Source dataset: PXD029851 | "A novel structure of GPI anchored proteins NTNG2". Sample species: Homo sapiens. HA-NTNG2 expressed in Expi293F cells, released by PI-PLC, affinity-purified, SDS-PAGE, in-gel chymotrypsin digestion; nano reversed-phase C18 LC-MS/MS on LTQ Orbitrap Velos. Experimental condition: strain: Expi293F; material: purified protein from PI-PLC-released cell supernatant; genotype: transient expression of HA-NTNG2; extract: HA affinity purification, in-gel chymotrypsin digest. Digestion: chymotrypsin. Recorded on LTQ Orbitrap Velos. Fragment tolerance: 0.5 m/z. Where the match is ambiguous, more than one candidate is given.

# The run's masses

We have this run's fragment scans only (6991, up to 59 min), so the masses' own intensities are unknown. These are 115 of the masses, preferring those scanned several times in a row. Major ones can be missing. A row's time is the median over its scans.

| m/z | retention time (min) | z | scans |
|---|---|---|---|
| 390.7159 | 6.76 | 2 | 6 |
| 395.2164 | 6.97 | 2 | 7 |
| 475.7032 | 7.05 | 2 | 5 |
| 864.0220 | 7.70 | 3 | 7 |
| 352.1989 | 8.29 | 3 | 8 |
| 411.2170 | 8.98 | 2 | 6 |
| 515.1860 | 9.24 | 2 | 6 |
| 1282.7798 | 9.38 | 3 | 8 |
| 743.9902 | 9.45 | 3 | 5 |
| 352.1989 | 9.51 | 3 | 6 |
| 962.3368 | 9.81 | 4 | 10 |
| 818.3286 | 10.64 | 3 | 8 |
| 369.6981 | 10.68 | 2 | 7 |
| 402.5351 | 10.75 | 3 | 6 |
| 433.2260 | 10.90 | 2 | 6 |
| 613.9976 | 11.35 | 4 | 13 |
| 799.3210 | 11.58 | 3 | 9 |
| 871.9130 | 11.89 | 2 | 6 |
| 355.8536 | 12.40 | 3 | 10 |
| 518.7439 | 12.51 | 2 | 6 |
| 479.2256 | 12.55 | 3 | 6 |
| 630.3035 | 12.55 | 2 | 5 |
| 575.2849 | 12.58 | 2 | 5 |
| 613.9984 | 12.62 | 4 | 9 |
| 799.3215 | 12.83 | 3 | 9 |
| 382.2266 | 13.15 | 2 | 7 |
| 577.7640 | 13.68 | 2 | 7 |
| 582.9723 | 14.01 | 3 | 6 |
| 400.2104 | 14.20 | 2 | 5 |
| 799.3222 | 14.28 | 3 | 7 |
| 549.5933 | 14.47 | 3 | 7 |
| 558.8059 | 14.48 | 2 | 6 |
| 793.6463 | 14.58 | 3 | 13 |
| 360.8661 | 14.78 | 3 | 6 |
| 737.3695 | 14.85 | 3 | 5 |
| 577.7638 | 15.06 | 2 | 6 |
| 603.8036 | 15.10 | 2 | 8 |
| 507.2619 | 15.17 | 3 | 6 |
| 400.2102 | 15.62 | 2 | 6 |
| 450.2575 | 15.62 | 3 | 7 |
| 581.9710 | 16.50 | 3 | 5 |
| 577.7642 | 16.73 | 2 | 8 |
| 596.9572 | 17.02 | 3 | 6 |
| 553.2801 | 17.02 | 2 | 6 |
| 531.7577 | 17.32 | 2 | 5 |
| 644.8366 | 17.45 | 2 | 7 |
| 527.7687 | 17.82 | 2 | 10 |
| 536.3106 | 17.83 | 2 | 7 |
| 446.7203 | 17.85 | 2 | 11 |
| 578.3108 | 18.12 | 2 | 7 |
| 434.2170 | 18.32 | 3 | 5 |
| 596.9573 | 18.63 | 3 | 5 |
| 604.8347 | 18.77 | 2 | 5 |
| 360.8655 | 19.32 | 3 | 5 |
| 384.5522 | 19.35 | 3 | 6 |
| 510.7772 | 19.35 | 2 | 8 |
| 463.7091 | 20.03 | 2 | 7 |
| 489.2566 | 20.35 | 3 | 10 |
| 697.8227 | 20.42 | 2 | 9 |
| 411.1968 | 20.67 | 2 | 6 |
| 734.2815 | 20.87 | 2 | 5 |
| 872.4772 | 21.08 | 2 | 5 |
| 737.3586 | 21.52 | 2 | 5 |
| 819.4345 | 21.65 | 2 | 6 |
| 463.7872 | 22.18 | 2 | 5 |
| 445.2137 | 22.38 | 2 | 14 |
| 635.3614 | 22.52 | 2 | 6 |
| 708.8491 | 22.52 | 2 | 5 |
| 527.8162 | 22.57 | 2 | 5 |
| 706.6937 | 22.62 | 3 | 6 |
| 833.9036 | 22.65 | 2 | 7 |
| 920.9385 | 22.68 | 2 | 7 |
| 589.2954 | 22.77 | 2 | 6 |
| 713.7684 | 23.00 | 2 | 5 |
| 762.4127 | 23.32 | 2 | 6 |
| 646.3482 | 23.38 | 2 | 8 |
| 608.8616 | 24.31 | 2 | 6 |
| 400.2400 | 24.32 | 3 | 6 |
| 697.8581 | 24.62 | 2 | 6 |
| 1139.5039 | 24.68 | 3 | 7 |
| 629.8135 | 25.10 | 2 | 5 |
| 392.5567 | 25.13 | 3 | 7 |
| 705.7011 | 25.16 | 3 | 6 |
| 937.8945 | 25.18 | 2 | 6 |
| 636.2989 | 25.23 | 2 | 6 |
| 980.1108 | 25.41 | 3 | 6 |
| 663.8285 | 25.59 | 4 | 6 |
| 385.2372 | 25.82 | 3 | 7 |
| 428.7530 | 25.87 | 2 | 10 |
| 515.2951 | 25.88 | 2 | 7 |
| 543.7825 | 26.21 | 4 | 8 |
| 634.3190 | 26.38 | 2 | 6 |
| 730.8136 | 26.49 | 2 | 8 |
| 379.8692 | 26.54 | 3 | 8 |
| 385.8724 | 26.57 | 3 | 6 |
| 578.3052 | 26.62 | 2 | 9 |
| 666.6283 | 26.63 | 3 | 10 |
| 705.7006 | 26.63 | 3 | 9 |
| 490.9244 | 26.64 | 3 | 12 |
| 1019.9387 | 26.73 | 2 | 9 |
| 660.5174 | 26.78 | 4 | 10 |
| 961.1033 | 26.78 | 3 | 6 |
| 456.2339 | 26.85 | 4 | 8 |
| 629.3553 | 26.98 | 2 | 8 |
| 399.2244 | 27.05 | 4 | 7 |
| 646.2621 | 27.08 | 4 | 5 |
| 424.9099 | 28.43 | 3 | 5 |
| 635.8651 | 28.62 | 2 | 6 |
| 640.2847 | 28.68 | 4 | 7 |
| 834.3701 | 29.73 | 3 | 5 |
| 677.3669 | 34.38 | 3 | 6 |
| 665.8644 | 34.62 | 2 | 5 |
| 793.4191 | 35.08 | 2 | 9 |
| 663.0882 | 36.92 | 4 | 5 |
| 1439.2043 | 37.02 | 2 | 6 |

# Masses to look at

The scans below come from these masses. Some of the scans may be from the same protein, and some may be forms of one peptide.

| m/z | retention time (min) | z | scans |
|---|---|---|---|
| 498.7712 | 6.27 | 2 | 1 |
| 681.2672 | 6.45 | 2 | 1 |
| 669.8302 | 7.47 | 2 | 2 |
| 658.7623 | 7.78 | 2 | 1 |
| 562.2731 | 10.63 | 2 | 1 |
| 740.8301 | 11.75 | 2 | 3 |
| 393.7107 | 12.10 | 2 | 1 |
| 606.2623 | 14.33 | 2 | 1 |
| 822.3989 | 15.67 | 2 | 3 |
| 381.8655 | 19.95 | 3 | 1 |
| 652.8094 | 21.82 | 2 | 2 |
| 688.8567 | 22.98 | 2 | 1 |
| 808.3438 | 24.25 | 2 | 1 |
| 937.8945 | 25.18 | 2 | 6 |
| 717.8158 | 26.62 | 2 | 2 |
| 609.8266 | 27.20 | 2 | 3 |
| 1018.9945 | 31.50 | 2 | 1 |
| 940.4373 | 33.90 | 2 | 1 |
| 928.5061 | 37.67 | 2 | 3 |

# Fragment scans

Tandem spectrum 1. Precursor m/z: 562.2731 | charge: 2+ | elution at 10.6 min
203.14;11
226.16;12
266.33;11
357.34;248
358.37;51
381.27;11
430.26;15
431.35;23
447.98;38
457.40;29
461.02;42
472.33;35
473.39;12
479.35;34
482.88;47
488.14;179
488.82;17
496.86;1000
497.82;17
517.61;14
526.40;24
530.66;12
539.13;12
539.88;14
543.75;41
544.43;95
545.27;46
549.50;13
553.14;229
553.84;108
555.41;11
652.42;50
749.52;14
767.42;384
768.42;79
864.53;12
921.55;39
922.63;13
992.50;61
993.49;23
Fragment assignments: y4 357.34 | y5 472.33 | b6 652.42 | b7 767.42 | b9 921.55 | b10 992.50 | b10^2 496.86 | precursor-H2O^2 553.14 | y4+i 358.37 | y5+i 473.39 | b7+i 768.42 | b9+i 922.63 | b10+i 993.49
Ranking:
* GLEHSQDPGAL (firm, 99%)

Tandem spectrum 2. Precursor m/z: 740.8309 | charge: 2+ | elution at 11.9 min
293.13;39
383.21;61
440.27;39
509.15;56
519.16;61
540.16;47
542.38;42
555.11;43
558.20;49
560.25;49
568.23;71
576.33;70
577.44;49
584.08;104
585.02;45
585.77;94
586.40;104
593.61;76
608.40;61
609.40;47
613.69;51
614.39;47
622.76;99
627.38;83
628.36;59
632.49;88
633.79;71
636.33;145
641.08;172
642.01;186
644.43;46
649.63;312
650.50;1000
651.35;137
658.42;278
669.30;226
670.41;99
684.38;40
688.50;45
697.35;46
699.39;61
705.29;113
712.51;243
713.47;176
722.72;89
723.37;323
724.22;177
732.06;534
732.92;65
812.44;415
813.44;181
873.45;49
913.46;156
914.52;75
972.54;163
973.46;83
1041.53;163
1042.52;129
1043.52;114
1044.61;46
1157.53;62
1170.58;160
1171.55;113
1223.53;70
Fragment assignments: y3 440.27 | y4 568.23 | y5 669.30 | y10 1223.53 | b6 699.39 | b7 812.44 | b8 913.46 | b9 1041.53 | b10 1170.58 | b10^2 585.77 | b11^2 650.50 | y2-H2O 293.13 | precursor-H2O^2 732.06 | y5+i 670.41 | b7+i 813.44 | b8+i 914.52 | b9+i 1042.52 | b10+i 1171.55
Ranking:
* TRNPDDITQEEY (firm, 99%)

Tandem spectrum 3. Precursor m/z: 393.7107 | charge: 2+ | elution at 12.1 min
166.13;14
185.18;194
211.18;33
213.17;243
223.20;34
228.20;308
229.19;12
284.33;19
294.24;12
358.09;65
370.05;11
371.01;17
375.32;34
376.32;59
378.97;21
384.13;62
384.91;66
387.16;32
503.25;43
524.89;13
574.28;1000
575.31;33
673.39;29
Fragment assignments: y1 166.13 | y4 503.25 | y5 574.28 | y6 673.39 | b2 213.17 | a2 185.18 | precursor-H2O^2 384.91 | y5+i 575.31
Ranking:
* LVAAHEF (firm, 99%)

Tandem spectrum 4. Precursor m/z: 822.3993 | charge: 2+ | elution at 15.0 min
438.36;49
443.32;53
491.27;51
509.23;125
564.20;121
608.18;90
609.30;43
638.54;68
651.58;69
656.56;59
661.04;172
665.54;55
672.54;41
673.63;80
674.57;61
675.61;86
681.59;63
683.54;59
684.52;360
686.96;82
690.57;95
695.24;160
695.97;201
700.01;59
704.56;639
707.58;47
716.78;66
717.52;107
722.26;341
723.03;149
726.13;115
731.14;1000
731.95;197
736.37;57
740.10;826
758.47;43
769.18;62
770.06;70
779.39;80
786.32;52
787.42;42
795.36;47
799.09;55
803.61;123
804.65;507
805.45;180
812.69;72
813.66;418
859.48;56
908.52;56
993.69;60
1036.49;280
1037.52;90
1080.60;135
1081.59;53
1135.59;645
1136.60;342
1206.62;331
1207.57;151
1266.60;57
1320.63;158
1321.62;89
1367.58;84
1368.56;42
Fragment assignments: y5 509.23 | y6 608.18 | y7 736.37 | y10 1080.60 | y12 1266.60 | y13 1367.58 | y13^2 684.52 | b5 564.20 | b7 779.39 | b8 908.52 | b9 1036.49 | b10 1135.59 | b11 1206.62 | b12 1320.63 | b12^2 661.04 | b13^2 704.56 | b14^2 740.10 | y5-H2O 491.27 | precursor-H2O^2 813.66 | y6+i 609.30 | b9+i 1037.52 | y10+i 1081.59 | b10+i 1136.60 | b11+i 1207.57 | b12+i 1321.62 | y13+i 1368.56
Ranking:
* YITGESKEQVANSAF (good, 95%)

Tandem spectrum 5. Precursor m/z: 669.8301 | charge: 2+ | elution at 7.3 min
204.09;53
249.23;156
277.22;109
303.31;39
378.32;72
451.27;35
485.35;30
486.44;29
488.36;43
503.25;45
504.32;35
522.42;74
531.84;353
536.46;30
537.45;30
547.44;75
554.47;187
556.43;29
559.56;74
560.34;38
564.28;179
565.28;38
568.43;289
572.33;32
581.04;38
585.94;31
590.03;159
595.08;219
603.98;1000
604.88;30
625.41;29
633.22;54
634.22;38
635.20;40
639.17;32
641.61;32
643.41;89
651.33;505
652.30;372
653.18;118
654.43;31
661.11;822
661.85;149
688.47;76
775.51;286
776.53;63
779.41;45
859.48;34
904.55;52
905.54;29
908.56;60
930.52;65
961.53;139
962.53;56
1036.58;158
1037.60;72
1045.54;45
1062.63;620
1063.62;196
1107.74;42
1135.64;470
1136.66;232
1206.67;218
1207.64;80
Against scan 4, this peptide measures about 305.14 Da lighter. Shared peaks include that scan's b5, b7, b8, b9, b10 and b11. Moved by the same mass: that scan's y5 to 204.09 (y2 here), y6 to 303.31 (y3 here), y10 to 775.51 (y7 here), y12 to 961.53 (y9 here), y13 to 1062.63 (y10 here).
Fragment assignments: y2 204.09 | y3 303.31 | y5 560.34 | y6 688.47 | y7 775.51 | y8 904.55 | y9 961.53 | y10 1062.63 | y10^2 531.84 | b2 277.22 | b3 378.32 | b5 564.28 | b6 651.33 | b7 779.41 | b8 908.56 | b9 1036.58 | b10 1135.64 | b10^2 568.43 | b11 1206.67 | b11^2 603.98 | y10-NH3 1045.54 | a2 249.23 | a5 536.46 | precursor-H2O^2 661.11 | b5+i 565.28 | y7+i 776.53 | y8+i 905.54 | y9+i 962.53 | b9+i 1037.60 | y10+i 1063.62 | b10+i 1136.66 | b11+i 1207.64
Ranking:
* YITGESKEQVAN (firm, 99%)

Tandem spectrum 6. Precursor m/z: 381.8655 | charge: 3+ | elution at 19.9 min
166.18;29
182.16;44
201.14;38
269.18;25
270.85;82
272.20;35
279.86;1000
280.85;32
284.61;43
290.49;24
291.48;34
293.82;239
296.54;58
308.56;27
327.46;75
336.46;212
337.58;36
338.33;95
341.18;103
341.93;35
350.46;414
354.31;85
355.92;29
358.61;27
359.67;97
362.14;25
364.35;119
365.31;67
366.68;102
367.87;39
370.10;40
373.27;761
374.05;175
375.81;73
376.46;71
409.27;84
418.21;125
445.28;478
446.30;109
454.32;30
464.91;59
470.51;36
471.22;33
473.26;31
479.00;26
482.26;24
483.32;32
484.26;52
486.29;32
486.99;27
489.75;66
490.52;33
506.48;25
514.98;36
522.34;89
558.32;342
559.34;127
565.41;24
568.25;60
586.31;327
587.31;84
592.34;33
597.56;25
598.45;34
Fragment assignments: y1 166.18 | y4 445.28 | y5 558.32 | y5^2 279.86 | y6^2 336.46 | b5 473.26 | b6 586.31 | b6^2 293.82 | b7^2 350.46 | b7-H2O^2 341.18 | y4+i 446.30 | y5+i 559.34 | b6+i 587.31
Ranking:
* DGKDGLLAHAF (firm, 99%)

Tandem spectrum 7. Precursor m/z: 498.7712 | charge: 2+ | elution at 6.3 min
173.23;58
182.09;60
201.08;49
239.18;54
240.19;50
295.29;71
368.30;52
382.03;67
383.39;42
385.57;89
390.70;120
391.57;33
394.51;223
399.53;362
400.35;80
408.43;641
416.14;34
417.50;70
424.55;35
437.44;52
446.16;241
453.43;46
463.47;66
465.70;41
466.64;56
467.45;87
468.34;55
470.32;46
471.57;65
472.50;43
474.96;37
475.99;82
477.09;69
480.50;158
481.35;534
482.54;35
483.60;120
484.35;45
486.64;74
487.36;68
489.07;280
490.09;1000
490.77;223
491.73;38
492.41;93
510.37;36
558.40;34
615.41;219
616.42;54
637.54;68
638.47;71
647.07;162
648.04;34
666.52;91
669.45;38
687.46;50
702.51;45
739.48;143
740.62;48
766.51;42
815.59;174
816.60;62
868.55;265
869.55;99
Fragment assignments: y1 182.09 | y2 295.29 | y4 510.37 | y5 638.47 | y6 739.48 | y7 868.55 | b4 487.36 | b5 615.41 | b6 702.51 | b7 815.59 | b7^2 408.43 | y4-H2O 492.41 | b4-NH3 470.32 | b7-H2O^2 399.53 | precursor-H2O^2 490.09 | b5+i 616.42 | y6+i 740.62 | b7+i 816.60 | y7+i 869.55
Ranking:
* KETQKSIY (firm, 99%)

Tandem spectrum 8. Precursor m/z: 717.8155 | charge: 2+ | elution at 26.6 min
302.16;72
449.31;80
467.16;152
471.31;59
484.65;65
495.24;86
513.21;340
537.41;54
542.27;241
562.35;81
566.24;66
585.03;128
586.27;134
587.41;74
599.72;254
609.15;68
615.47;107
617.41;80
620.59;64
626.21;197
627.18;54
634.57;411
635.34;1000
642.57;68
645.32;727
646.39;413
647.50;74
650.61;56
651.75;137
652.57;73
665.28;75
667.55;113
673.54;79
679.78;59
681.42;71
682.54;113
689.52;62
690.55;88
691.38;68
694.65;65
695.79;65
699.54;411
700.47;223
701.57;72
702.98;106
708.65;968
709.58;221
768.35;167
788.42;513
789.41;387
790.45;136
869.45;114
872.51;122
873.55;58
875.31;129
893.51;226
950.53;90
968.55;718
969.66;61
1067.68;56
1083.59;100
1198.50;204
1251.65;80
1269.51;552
Fragment assignments: y4 467.16 | y5 566.24 | y8 893.51 | b5 542.27 | b7 768.35 | b8 869.45 | b9 968.55 | b10 1083.59 | b11 1198.50 | b12 1269.51 | y4-H2O 449.31 | y8-H2O 875.31 | b9-H2O 950.53 | b12-H2O 1251.65 | precursor-H2O^2 708.65 | b9+i 969.66
Ranking:
* TPDLDPETVDDAF (firm, 99%)

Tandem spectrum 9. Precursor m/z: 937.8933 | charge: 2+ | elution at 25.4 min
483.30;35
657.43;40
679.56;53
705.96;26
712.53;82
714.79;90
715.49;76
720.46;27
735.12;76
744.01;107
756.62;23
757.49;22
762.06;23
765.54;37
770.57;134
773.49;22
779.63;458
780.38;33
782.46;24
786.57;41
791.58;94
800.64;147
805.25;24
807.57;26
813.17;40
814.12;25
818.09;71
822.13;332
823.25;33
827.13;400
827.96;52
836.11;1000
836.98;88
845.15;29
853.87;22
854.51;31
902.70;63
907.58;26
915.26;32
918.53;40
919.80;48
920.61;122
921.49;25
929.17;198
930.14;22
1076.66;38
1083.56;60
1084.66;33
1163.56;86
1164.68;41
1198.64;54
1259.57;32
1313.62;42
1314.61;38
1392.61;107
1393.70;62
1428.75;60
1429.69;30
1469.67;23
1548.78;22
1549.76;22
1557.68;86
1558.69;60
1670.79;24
Fragment assignments: y8 1076.66 | y9 1163.56 | y12 1392.61 | y14 1548.78 | b6 483.30 | b9 712.53 | b12 1083.56 | b13 1198.64 | b14 1313.62 | b15 1428.75 | b15^2 714.79 | b16 1557.68 | b16^2 779.63 | b17 1670.79 | b17^2 836.11 | b11-H2O 918.53 | b16-H2O^2 770.57 | b17-H2O^2 827.13 | precursor-H2O^2 929.17 | b12+i 1084.66 | y9+i 1164.68 | b14+i 1314.61 | y12+i 1393.70 | b15+i 1429.69 | y14+i 1549.76 | b16+i 1558.69
Ranking:
* APGTGVGGDSHFDDDELW (firm, 99%)

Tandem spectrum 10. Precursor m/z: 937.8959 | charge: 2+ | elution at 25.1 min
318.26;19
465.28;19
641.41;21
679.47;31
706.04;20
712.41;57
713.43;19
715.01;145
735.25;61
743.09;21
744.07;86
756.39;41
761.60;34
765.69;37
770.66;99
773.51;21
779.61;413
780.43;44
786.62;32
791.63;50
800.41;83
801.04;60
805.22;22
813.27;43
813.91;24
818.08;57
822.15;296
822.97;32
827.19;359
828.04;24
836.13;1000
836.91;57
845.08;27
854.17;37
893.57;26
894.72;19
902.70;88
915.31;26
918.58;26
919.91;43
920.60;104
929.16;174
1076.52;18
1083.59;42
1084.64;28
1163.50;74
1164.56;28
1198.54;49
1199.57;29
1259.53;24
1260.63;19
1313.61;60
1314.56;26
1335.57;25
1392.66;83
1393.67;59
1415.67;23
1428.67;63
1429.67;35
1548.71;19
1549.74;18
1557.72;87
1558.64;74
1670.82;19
Same precursor as scan 9 and at about the same time. Shared peaks include scan 9's b16, b16^2, b17, b17^2, y8, y9, y12 and y14.
Fragment assignments: y2 318.26 | y8 1076.52 | y9 1163.50 | y11 1335.57 | y12 1392.66 | y14 1548.71 | y16^2 854.17 | y17^2 902.70 | b9 712.41 | b12 1083.59 | b13 1198.54 | b14 1313.61 | b15 1428.67 | b15^2 715.01 | b16 1557.72 | b16^2 779.61 | b17 1670.82 | b17^2 836.13 | b6-H2O 465.28 | b11-H2O 918.58 | b16-H2O^2 770.66 | b17-H2O^2 827.19 | precursor-H2O^2 929.16 | b9+i 713.43 | b12+i 1084.64 | y9+i 1164.56 | b13+i 1199.57 | b14+i 1314.56 | y12+i 1393.67 | b15+i 1429.67 | y14+i 1549.74 | b16+i 1558.64
Ranking:
* APGTGVGGDSHFDDDELW (firm, 99%)

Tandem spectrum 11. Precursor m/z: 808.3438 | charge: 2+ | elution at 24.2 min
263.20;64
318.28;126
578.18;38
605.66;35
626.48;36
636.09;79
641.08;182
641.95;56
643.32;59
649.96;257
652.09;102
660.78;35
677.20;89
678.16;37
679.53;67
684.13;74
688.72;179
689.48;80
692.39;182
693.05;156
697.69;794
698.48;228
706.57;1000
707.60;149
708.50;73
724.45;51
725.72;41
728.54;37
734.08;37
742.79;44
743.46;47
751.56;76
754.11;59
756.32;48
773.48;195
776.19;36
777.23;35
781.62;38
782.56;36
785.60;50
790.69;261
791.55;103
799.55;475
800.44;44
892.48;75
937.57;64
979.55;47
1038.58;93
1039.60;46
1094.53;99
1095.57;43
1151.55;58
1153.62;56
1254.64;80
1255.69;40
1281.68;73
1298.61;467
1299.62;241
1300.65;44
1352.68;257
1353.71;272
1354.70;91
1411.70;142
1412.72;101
Fragment assignments: y2 318.28 | y6 724.45 | y8 937.57 | y9 1038.58 | y10 1153.62 | y11 1254.64 | y13^2 751.56 | b5 578.18 | b8 892.48 | b9 979.55 | b10 1094.53 | b11 1151.55 | b12 1298.61 | b12^2 649.96 | b13 1411.70 | b13^2 706.57 | b12-NH3 1281.68 | precursor-H2O^2 799.55 | y9+i 1039.60 | b10+i 1095.57 | y11+i 1255.69 | b12+i 1299.62 | b13+i 1412.72
Ranking:
* NSC[Carbamidomethyl]TDTGRSDGFLW (firm, 99%)

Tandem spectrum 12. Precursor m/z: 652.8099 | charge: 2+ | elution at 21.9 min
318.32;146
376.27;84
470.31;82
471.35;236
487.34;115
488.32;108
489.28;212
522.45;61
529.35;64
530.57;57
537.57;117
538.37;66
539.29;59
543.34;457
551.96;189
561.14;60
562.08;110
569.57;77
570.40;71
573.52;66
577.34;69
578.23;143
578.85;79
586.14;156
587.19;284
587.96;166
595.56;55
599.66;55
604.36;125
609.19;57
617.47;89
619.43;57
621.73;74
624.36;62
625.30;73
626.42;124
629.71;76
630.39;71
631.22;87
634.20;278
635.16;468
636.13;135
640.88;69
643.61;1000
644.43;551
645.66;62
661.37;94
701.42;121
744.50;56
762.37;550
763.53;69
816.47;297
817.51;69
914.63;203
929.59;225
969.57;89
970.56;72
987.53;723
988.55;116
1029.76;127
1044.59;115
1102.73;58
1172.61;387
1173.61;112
Fragment assignments: y3 376.27 | y4 489.28 | y5 604.36 | y6 661.37 | y7 762.37 | y9 987.53 | b3 318.32 | b5 543.34 | b7 701.42 | b8 816.47 | b9 929.59 | b10 1044.59 | b11 1172.61 | y4-H2O 471.35 | y7-H2O 744.50 | b6-H2O 626.42 | precursor-H2O^2 643.61 | y7+i 763.53 | b8+i 817.51 | y9+i 988.55 | b11+i 1173.61
Ranking:
* FGLPQTGDLDQN (firm, 99%)

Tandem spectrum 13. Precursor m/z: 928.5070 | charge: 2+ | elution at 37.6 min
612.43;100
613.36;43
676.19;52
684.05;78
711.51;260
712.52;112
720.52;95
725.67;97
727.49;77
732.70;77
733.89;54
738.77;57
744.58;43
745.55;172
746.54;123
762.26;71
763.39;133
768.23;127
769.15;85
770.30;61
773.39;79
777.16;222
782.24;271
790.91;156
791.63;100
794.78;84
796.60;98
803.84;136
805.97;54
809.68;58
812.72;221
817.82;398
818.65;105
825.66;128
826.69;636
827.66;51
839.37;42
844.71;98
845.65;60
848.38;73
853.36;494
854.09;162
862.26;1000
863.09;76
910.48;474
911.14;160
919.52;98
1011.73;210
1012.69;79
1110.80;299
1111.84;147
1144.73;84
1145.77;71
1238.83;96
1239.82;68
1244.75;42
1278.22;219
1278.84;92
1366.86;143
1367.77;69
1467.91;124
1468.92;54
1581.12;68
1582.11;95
Fragment assignments: y7 746.54 | y11 1244.75 | b6 612.43 | b7 711.51 | b8 825.66 | b9 1011.73 | b10 1110.80 | b11 1238.83 | b12 1366.86 | b12^2 684.05 | b13 1467.91 | b14 1581.12 | b15^2 826.69 | b16^2 862.26 | b15-H2O^2 817.82 | b16-H2O^2 853.36 | precursor-H2O^2 919.52 | b6+i 613.36 | b7+i 712.52 | b9+i 1012.69 | b10+i 1111.84 | b11+i 1239.82 | b12+i 1367.77 | b13+i 1468.92
Ranking:
* ARVTALVNWVQQTLAAN[Deamidated] (fair, 75%)
* ARVTALVNWVQQTLAAN as its M+1 isotope (speculative, 10%)
* ARVTALVNWVQQ[Deamidated]TLAAN (speculative, 5%)

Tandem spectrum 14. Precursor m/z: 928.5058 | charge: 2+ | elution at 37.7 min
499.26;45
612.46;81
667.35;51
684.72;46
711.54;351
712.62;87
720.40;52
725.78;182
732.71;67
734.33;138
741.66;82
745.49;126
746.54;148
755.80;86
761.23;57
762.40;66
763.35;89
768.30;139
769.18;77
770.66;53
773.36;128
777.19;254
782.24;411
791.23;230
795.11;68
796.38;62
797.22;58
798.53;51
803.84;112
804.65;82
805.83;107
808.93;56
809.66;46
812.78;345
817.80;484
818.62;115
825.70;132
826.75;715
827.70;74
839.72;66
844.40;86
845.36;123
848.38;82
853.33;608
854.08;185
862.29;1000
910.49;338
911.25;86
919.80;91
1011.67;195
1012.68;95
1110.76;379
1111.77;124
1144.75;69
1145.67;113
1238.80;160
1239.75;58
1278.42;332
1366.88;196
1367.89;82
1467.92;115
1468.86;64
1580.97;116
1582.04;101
Fragment assignments: y7 746.54 | y10 1145.67 | b5 499.26 | b6 612.46 | b7 711.54 | b8 825.70 | b9 1011.67 | b10 1110.76 | b11 1238.80 | b12 1366.88 | b13 1467.92 | b14 1580.97 | b14^2 791.23 | b15^2 826.75 | b16^2 862.29 | precursor-H2O^2 919.80 | b7+i 712.62 | b9+i 1012.68 | b10+i 1111.77 | b11+i 1239.75 | b12+i 1367.89 | b13+i 1468.86 | b14+i 1582.04
Ranking:
* ARVTALVNWVQQTLAAN[Deamidated] (fair, 70%)
* ARVTALVNWVQQ[Deamidated]TLAAN (speculative, 10%)
The peaks do not settle the modification site.

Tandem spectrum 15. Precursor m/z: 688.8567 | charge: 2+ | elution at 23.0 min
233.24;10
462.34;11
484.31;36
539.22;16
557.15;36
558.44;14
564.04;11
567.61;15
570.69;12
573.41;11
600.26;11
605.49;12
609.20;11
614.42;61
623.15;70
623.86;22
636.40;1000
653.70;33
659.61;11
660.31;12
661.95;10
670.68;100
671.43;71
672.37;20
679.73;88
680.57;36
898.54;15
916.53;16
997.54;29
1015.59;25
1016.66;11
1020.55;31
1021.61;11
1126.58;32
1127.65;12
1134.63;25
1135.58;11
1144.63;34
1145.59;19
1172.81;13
Fragment assignments: y2 233.24 | y6 671.43 | y9 1020.55 | y10 1134.63 | b8 916.53 | b9 1015.59 | b10 1144.63 | b9-H2O 997.54 | b10-H2O 1126.58 | precursor-H2O^2 679.73 | y6+i 672.37 | b9+i 1016.66 | y9+i 1021.61 | y10+i 1135.58 | b10+i 1145.59
Ranking:
* EINPDHPIVETL (firm, 99%)

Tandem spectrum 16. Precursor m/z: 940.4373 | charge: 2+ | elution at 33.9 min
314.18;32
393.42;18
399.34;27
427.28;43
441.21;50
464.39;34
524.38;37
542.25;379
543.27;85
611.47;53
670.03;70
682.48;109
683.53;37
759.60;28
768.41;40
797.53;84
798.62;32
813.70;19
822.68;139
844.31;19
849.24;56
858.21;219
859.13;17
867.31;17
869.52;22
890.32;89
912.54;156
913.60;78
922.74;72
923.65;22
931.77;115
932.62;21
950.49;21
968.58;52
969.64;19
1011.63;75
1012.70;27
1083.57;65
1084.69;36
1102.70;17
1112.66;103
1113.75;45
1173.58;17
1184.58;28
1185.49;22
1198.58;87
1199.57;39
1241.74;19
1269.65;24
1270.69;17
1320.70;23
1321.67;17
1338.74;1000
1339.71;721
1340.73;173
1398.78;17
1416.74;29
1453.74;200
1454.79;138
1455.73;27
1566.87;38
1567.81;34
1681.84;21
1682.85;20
Relative to scan 8, the neutral mass is about 445.24 Da heavier. Shared peaks include scan 8's b5, b7, b8, b9, b10, b11 and b12. Shifted by that mass: that scan's y4 to 912.54 (y8 here), y5 to 1011.63 (y9 here), y8 to 1338.74 (y12 here).
Fragment assignments: y3 393.42 | y4 464.39 | y5 611.47 | y6 682.48 | y7 797.53 | y8 912.54 | y9 1011.63 | y10 1112.66 | y12 1338.74 | y12^2 670.03 | y13 1453.74 | y14 1566.87 | y15 1681.84 | y16^2 890.32 | b3 314.18 | b4 427.28 | b5 542.25 | b7 768.41 | b8 869.52 | b9 968.58 | b10 1083.57 | b11 1198.58 | b12 1269.65 | b13 1416.74 | b15^2 822.68 | b16^2 858.21 | y12-H2O 1320.70 | b5-H2O 524.38 | b9-H2O 950.49 | b13-H2O 1398.78 | a4 399.34 | precursor-H2O^2 931.77 | b5+i 543.27 | y6+i 683.53 | y7+i 798.62 | y8+i 913.60 | b9+i 969.64 | y9+i 1012.70 | b10+i 1084.69 | y10+i 1113.75 | b11+i 1199.57 | b12+i 1270.69 | y12+i 1339.71 | y13+i 1454.79 | y14+i 1567.81 | y15+i 1682.85
Ranking:
* TPDLDPETVDDAFARAF (firm, 99%)

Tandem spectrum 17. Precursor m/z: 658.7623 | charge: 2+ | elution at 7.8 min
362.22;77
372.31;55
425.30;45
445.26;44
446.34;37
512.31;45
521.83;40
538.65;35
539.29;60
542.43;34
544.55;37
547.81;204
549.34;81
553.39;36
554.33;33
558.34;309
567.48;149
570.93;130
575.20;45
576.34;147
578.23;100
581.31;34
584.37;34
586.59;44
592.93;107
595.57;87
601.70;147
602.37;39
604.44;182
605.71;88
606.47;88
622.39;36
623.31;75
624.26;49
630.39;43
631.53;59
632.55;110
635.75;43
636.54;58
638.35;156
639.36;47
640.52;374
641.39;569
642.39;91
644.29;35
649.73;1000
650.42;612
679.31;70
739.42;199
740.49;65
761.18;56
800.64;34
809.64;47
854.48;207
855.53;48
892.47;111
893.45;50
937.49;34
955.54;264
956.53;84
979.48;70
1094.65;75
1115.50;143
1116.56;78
Against scan 11, the neutral mass is about 299.16 Da lighter. Recurring here: scan 11's b5, b8 and b9. Shifted by that mass: that scan's y6 to 425.30 (y4 here), y8 to 638.35 (y6 here), y9 to 739.42 (y7 here), y10 to 854.48 (y8 here), y11 to 955.54 (y9 here).
Fragment assignments: y4 425.30 | y5 581.31 | y6 638.35 | y7 739.42 | y8 854.48 | y9 955.54 | y10 1115.50 | y10^2 558.34 | b3 362.22 | b5 578.23 | b6 679.31 | b8 892.47 | b9 979.48 | b10^2 547.81 | b11^2 576.34 | y9-H2O 937.49 | y10-H2O^2 549.34 | y11-H2O^2 592.93 | b4-H2O 445.26 | precursor-H2O^2 649.73 | y6+i 639.36 | y7+i 740.49 | y8+i 855.53 | b8+i 893.45 | y9+i 956.53 | y10+i 1116.56
Ranking:
* NSC[Carbamidomethyl]TDTGRSDGF (firm, 99%)

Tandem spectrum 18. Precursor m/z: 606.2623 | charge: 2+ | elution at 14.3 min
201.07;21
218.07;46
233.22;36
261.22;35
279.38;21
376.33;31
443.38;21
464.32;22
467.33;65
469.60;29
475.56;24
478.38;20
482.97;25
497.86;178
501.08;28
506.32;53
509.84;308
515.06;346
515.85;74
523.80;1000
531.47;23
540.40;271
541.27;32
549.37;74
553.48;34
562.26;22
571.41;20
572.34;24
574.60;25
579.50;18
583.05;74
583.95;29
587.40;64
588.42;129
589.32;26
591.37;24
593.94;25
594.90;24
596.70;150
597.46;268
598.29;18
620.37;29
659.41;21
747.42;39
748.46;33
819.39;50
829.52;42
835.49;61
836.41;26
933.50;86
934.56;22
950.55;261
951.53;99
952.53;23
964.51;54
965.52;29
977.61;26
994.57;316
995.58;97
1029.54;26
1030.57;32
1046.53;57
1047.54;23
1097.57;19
Fragment assignments: y2 279.38 | y8 994.57 | y8^2 497.86 | b2 218.07 | b4 443.38 | b5 572.34 | b6 659.41 | b7 819.39 | b8 933.50 | b9 1046.53 | b9^2 523.80 | y2-H2O 261.22 | b9-NH3 1029.54 | precursor-H2O^2 597.46 | b8+i 934.56 | y8+i 995.58 | b9+i 1047.54
Ranking:
* GC[Carbamidomethyl]PKESC[Carbamidomethyl]NLF (good, 95%)

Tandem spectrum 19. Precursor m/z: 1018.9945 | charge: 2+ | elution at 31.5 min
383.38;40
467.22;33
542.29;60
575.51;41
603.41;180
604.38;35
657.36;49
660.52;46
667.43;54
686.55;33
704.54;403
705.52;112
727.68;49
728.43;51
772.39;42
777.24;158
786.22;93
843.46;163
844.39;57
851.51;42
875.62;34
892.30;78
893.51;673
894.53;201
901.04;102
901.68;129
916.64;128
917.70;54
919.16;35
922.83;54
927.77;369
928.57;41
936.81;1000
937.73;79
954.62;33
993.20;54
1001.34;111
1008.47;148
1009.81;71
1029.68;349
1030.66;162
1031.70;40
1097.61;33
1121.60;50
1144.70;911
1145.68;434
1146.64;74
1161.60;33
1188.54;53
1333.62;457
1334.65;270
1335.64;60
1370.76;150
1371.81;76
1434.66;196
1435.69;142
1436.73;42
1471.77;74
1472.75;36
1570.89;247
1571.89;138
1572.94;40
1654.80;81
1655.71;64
Compared with scan 8, the neutral mass is about 602.36 Da heavier. The peaks in common include that scan's y4 and y8. Moved by the same mass: that scan's b5 to 1144.70 (b10 here), b7 to 1370.76 (b12 here), b8 to 1471.77 (b13 here), b9 to 1570.89 (b14 here).
Fragment assignments: y4 467.22 | y6 667.43 | y8 893.51 | y9 1008.47 | y10 1121.60 | y12 1333.62 | y13 1434.66 | y15 1654.80 | b3 383.38 | b5 603.41 | b6 704.54 | b8 916.64 | b9 1029.68 | b10 1144.70 | b12 1370.76 | b13 1471.77 | b14 1570.89 | b14^2 786.22 | b15^2 843.46 | b16^2 901.04 | b17^2 936.81 | b6-H2O 686.55 | a5 575.51 | b5+i 604.38 | b6+i 705.52 | y8+i 894.53 | b8+i 917.70 | b9+i 1030.66 | b10+i 1145.68 | y12+i 1334.65 | b12+i 1371.81 | y13+i 1435.69 | b13+i 1472.75 | b14+i 1571.89 | y15+i 1655.71
Ranking:
* RIIGYTPDLDPETVDDAF (firm, 99%)

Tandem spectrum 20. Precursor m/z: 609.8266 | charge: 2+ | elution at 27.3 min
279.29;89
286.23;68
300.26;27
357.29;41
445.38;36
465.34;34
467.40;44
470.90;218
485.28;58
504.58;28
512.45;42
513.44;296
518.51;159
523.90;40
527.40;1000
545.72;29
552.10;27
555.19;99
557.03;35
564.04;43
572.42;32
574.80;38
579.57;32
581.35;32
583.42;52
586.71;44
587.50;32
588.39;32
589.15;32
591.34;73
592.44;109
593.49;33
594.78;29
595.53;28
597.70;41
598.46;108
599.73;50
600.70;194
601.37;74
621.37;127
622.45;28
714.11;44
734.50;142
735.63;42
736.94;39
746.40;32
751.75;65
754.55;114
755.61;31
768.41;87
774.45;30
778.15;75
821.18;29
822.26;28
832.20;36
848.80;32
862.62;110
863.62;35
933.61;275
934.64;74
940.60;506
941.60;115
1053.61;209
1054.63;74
Fragment assignments: y2 279.29 | y4 465.34 | y5 621.37 | y6 734.50 | y7 862.62 | y8 933.61 | y9^2 523.90 | b3 286.23 | b4 357.29 | b5 485.28 | b6 598.46 | b7 754.55 | b9 940.60 | b9^2 470.90 | b10 1053.61 | b10^2 527.40 | b6-NH3 581.35 | precursor-H2O^2 600.70 | y5+i 622.45 | y6+i 735.63 | b7+i 755.61 | y7+i 863.62 | y8+i 934.64 | b9+i 941.60 | b10+i 1054.63
Ranking:
* DGIAQIRGEIF (firm, 99%)

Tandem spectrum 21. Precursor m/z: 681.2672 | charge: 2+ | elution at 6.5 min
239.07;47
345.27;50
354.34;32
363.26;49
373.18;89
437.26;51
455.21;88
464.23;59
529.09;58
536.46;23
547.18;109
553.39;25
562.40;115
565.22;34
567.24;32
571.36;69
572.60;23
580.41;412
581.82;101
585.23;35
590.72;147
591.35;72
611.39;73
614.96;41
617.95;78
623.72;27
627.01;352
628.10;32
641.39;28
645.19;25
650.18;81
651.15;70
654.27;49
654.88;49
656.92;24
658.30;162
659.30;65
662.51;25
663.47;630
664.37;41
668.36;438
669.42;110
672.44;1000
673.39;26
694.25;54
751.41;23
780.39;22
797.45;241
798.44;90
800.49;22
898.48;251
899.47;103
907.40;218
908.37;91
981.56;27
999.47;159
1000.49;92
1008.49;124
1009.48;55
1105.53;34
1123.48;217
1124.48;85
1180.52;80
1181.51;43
Fragment assignments: y2 239.07 | y4 455.21 | y5 611.39 | y6 668.36 | y7 797.45 | y8 898.48 | y9 999.47 | y10^2 580.41 | b3 363.26 | b4 464.23 | b5 565.22 | b6 694.25 | b7 751.41 | b8 907.40 | b9 1008.49 | b10 1123.48 | b10^2 562.40 | b11 1180.52 | b11^2 590.72 | y4-H2O 437.26 | y7-NH3 780.39 | y9-H2O 981.56 | b3-H2O 345.27 | b5-H2O 547.18 | b10-H2O 1105.53 | precursor-H2O^2 672.44 | y6+i 669.42 | y7+i 798.44 | y8+i 899.47 | b8+i 908.37 | y9+i 1000.49 | b9+i 1009.48 | b10+i 1124.48 | b11+i 1181.51
Ranking:
* DSC[Carbamidomethyl]TTEGRTDGY (firm, 99%)

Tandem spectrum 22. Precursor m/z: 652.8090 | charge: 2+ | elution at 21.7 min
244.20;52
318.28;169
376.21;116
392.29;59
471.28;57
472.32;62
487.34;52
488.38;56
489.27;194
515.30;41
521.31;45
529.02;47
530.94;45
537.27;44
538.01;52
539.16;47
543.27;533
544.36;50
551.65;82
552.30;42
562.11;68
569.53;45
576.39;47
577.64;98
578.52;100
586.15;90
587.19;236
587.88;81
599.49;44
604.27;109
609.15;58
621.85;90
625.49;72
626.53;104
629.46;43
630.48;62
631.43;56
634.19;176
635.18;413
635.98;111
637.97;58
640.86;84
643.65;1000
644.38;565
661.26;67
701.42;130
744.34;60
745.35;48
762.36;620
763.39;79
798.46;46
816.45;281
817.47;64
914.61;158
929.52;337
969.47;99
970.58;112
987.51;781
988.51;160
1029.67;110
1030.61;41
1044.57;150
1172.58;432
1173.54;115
Same precursor as scan 12 and at about the same time. The peaks in common include scan 12's b10, b11, y3, y4, y5, y6, y7 and y9.
Fragment assignments: y3 376.21 | y4 489.27 | y5 604.27 | y6 661.26 | y7 762.36 | y9 987.51 | b3 318.28 | b5 543.27 | b7 701.42 | b8 816.45 | b9 929.52 | b10 1044.57 | b11 1172.58 | y2-NH3 244.20 | y4-H2O 471.28 | y4-NH3 472.32 | y5-NH3 587.19 | y7-H2O 744.34 | y9-H2O 969.47 | b8-H2O 798.46 | a5 515.30 | precursor-H2O^2 643.65 | b5+i 544.36 | y7+i 763.39 | b8+i 817.47 | y9+i 988.51 | b11+i 1173.54
Ranking:
* FGLPQTGDLDQN (firm, 99%)

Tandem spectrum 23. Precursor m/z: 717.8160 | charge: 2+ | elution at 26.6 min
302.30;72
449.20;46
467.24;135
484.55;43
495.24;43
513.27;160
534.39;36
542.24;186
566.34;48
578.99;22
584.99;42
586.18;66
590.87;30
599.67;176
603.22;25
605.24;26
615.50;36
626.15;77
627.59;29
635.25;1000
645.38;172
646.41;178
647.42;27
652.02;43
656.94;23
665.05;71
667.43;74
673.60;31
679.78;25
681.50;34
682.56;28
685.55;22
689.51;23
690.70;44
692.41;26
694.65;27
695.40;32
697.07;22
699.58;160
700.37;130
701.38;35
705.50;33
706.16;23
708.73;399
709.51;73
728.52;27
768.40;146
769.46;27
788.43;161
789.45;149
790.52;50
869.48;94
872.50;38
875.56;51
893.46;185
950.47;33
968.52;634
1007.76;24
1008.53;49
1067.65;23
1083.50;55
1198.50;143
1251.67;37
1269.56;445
Same precursor as scan 8 and at about the same time. The peaks in common include that scan's b8, b9, b10, b11, b12, y4, y5 and y8.
Fragment assignments: y4 467.24 | y5 566.34 | y6 667.43 | y8 893.46 | y9 1008.53 | b5 542.24 | b7 768.40 | b8 869.48 | b9 968.52 | b10 1083.50 | b11 1198.50 | b12 1269.56 | y4-H2O 449.20 | b9-H2O 950.47 | b12-H2O 1251.67 | precursor-H2O^2 708.73 | b7+i 769.46
Ranking:
* TPDLDPETVDDAF (firm, 99%)

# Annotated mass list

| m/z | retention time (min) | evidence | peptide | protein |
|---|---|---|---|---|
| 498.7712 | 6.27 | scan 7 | KETQKSIY | HSP90AB1 |
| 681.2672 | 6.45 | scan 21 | DSC[Carbamidomethyl]TTEGRTDGY | MMP2 |
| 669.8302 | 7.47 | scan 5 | YITGESKEQVAN | HSP90AB1 (or a close relative) |
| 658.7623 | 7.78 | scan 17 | NSC[Carbamidomethyl]TDTGRSDGF | MMP2 |
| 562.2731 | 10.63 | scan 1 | GLEHSQDPGAL | MMP2 |
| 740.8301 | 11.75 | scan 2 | TRNPDDITQEEY | HSP90AB1 |
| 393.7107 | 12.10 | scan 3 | LVAAHEF | MMP2 (or a close relative) |
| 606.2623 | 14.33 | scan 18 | GC[Carbamidomethyl]PKESC[Carbamidomethyl]NLF | MMP2 |
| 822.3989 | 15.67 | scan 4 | YITGESKEQVANSAF | HSP90AB1 (or a close relative) |
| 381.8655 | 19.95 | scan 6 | DGKDGLLAHAF | MMP2 (or a close relative) |
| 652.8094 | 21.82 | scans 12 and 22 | FGLPQTGDLDQN | MMP2 |
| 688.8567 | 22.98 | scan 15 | EINPDHPIVETL | HSP90AB1 |
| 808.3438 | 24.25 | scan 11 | NSC[Carbamidomethyl]TDTGRSDGFLW | MMP2 |
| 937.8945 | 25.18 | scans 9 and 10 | APGTGVGGDSHFDDDELW | MMP2 |
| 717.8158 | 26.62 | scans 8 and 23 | TPDLDPETVDDAF | MMP2 |
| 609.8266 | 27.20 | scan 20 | DGIAQIRGEIF | MMP2 |
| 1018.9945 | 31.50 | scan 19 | RIIGYTPDLDPETVDDAF | MMP2 |
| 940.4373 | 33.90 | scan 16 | TPDLDPETVDDAFARAF | MMP2 |
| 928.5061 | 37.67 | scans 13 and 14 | ARVTALVNWVQQTLAAN[Deamidated] (modification uncertain) | Chymotrypsinogen A (P00766) of Bos taurus, a contaminant |

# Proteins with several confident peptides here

- Scans 1, 3, 6, 8, 9, 10, 11, 12, 16, 17, 18, 19, 20, 21, 22 and 23: 13 peptides of 72 kDa type IV collagenase (MMP2, P08253). These scans cover residues 59-68, 81-92, 127-148, 185-213, 245-258, 303-314, 399-405, 410-420 and 476-486 of its 660 residues. 2 of the peptides could also come from a close relative.
- Scans 2, 4, 5, 7 and 15: 5 peptides of Heat shock protein HSP 90-beta (HSP90AB1, P08238). These scans cover residues 290-301, 477-499 and 627-638 of its 724 residues. 2 of the peptides could also come from a close relative.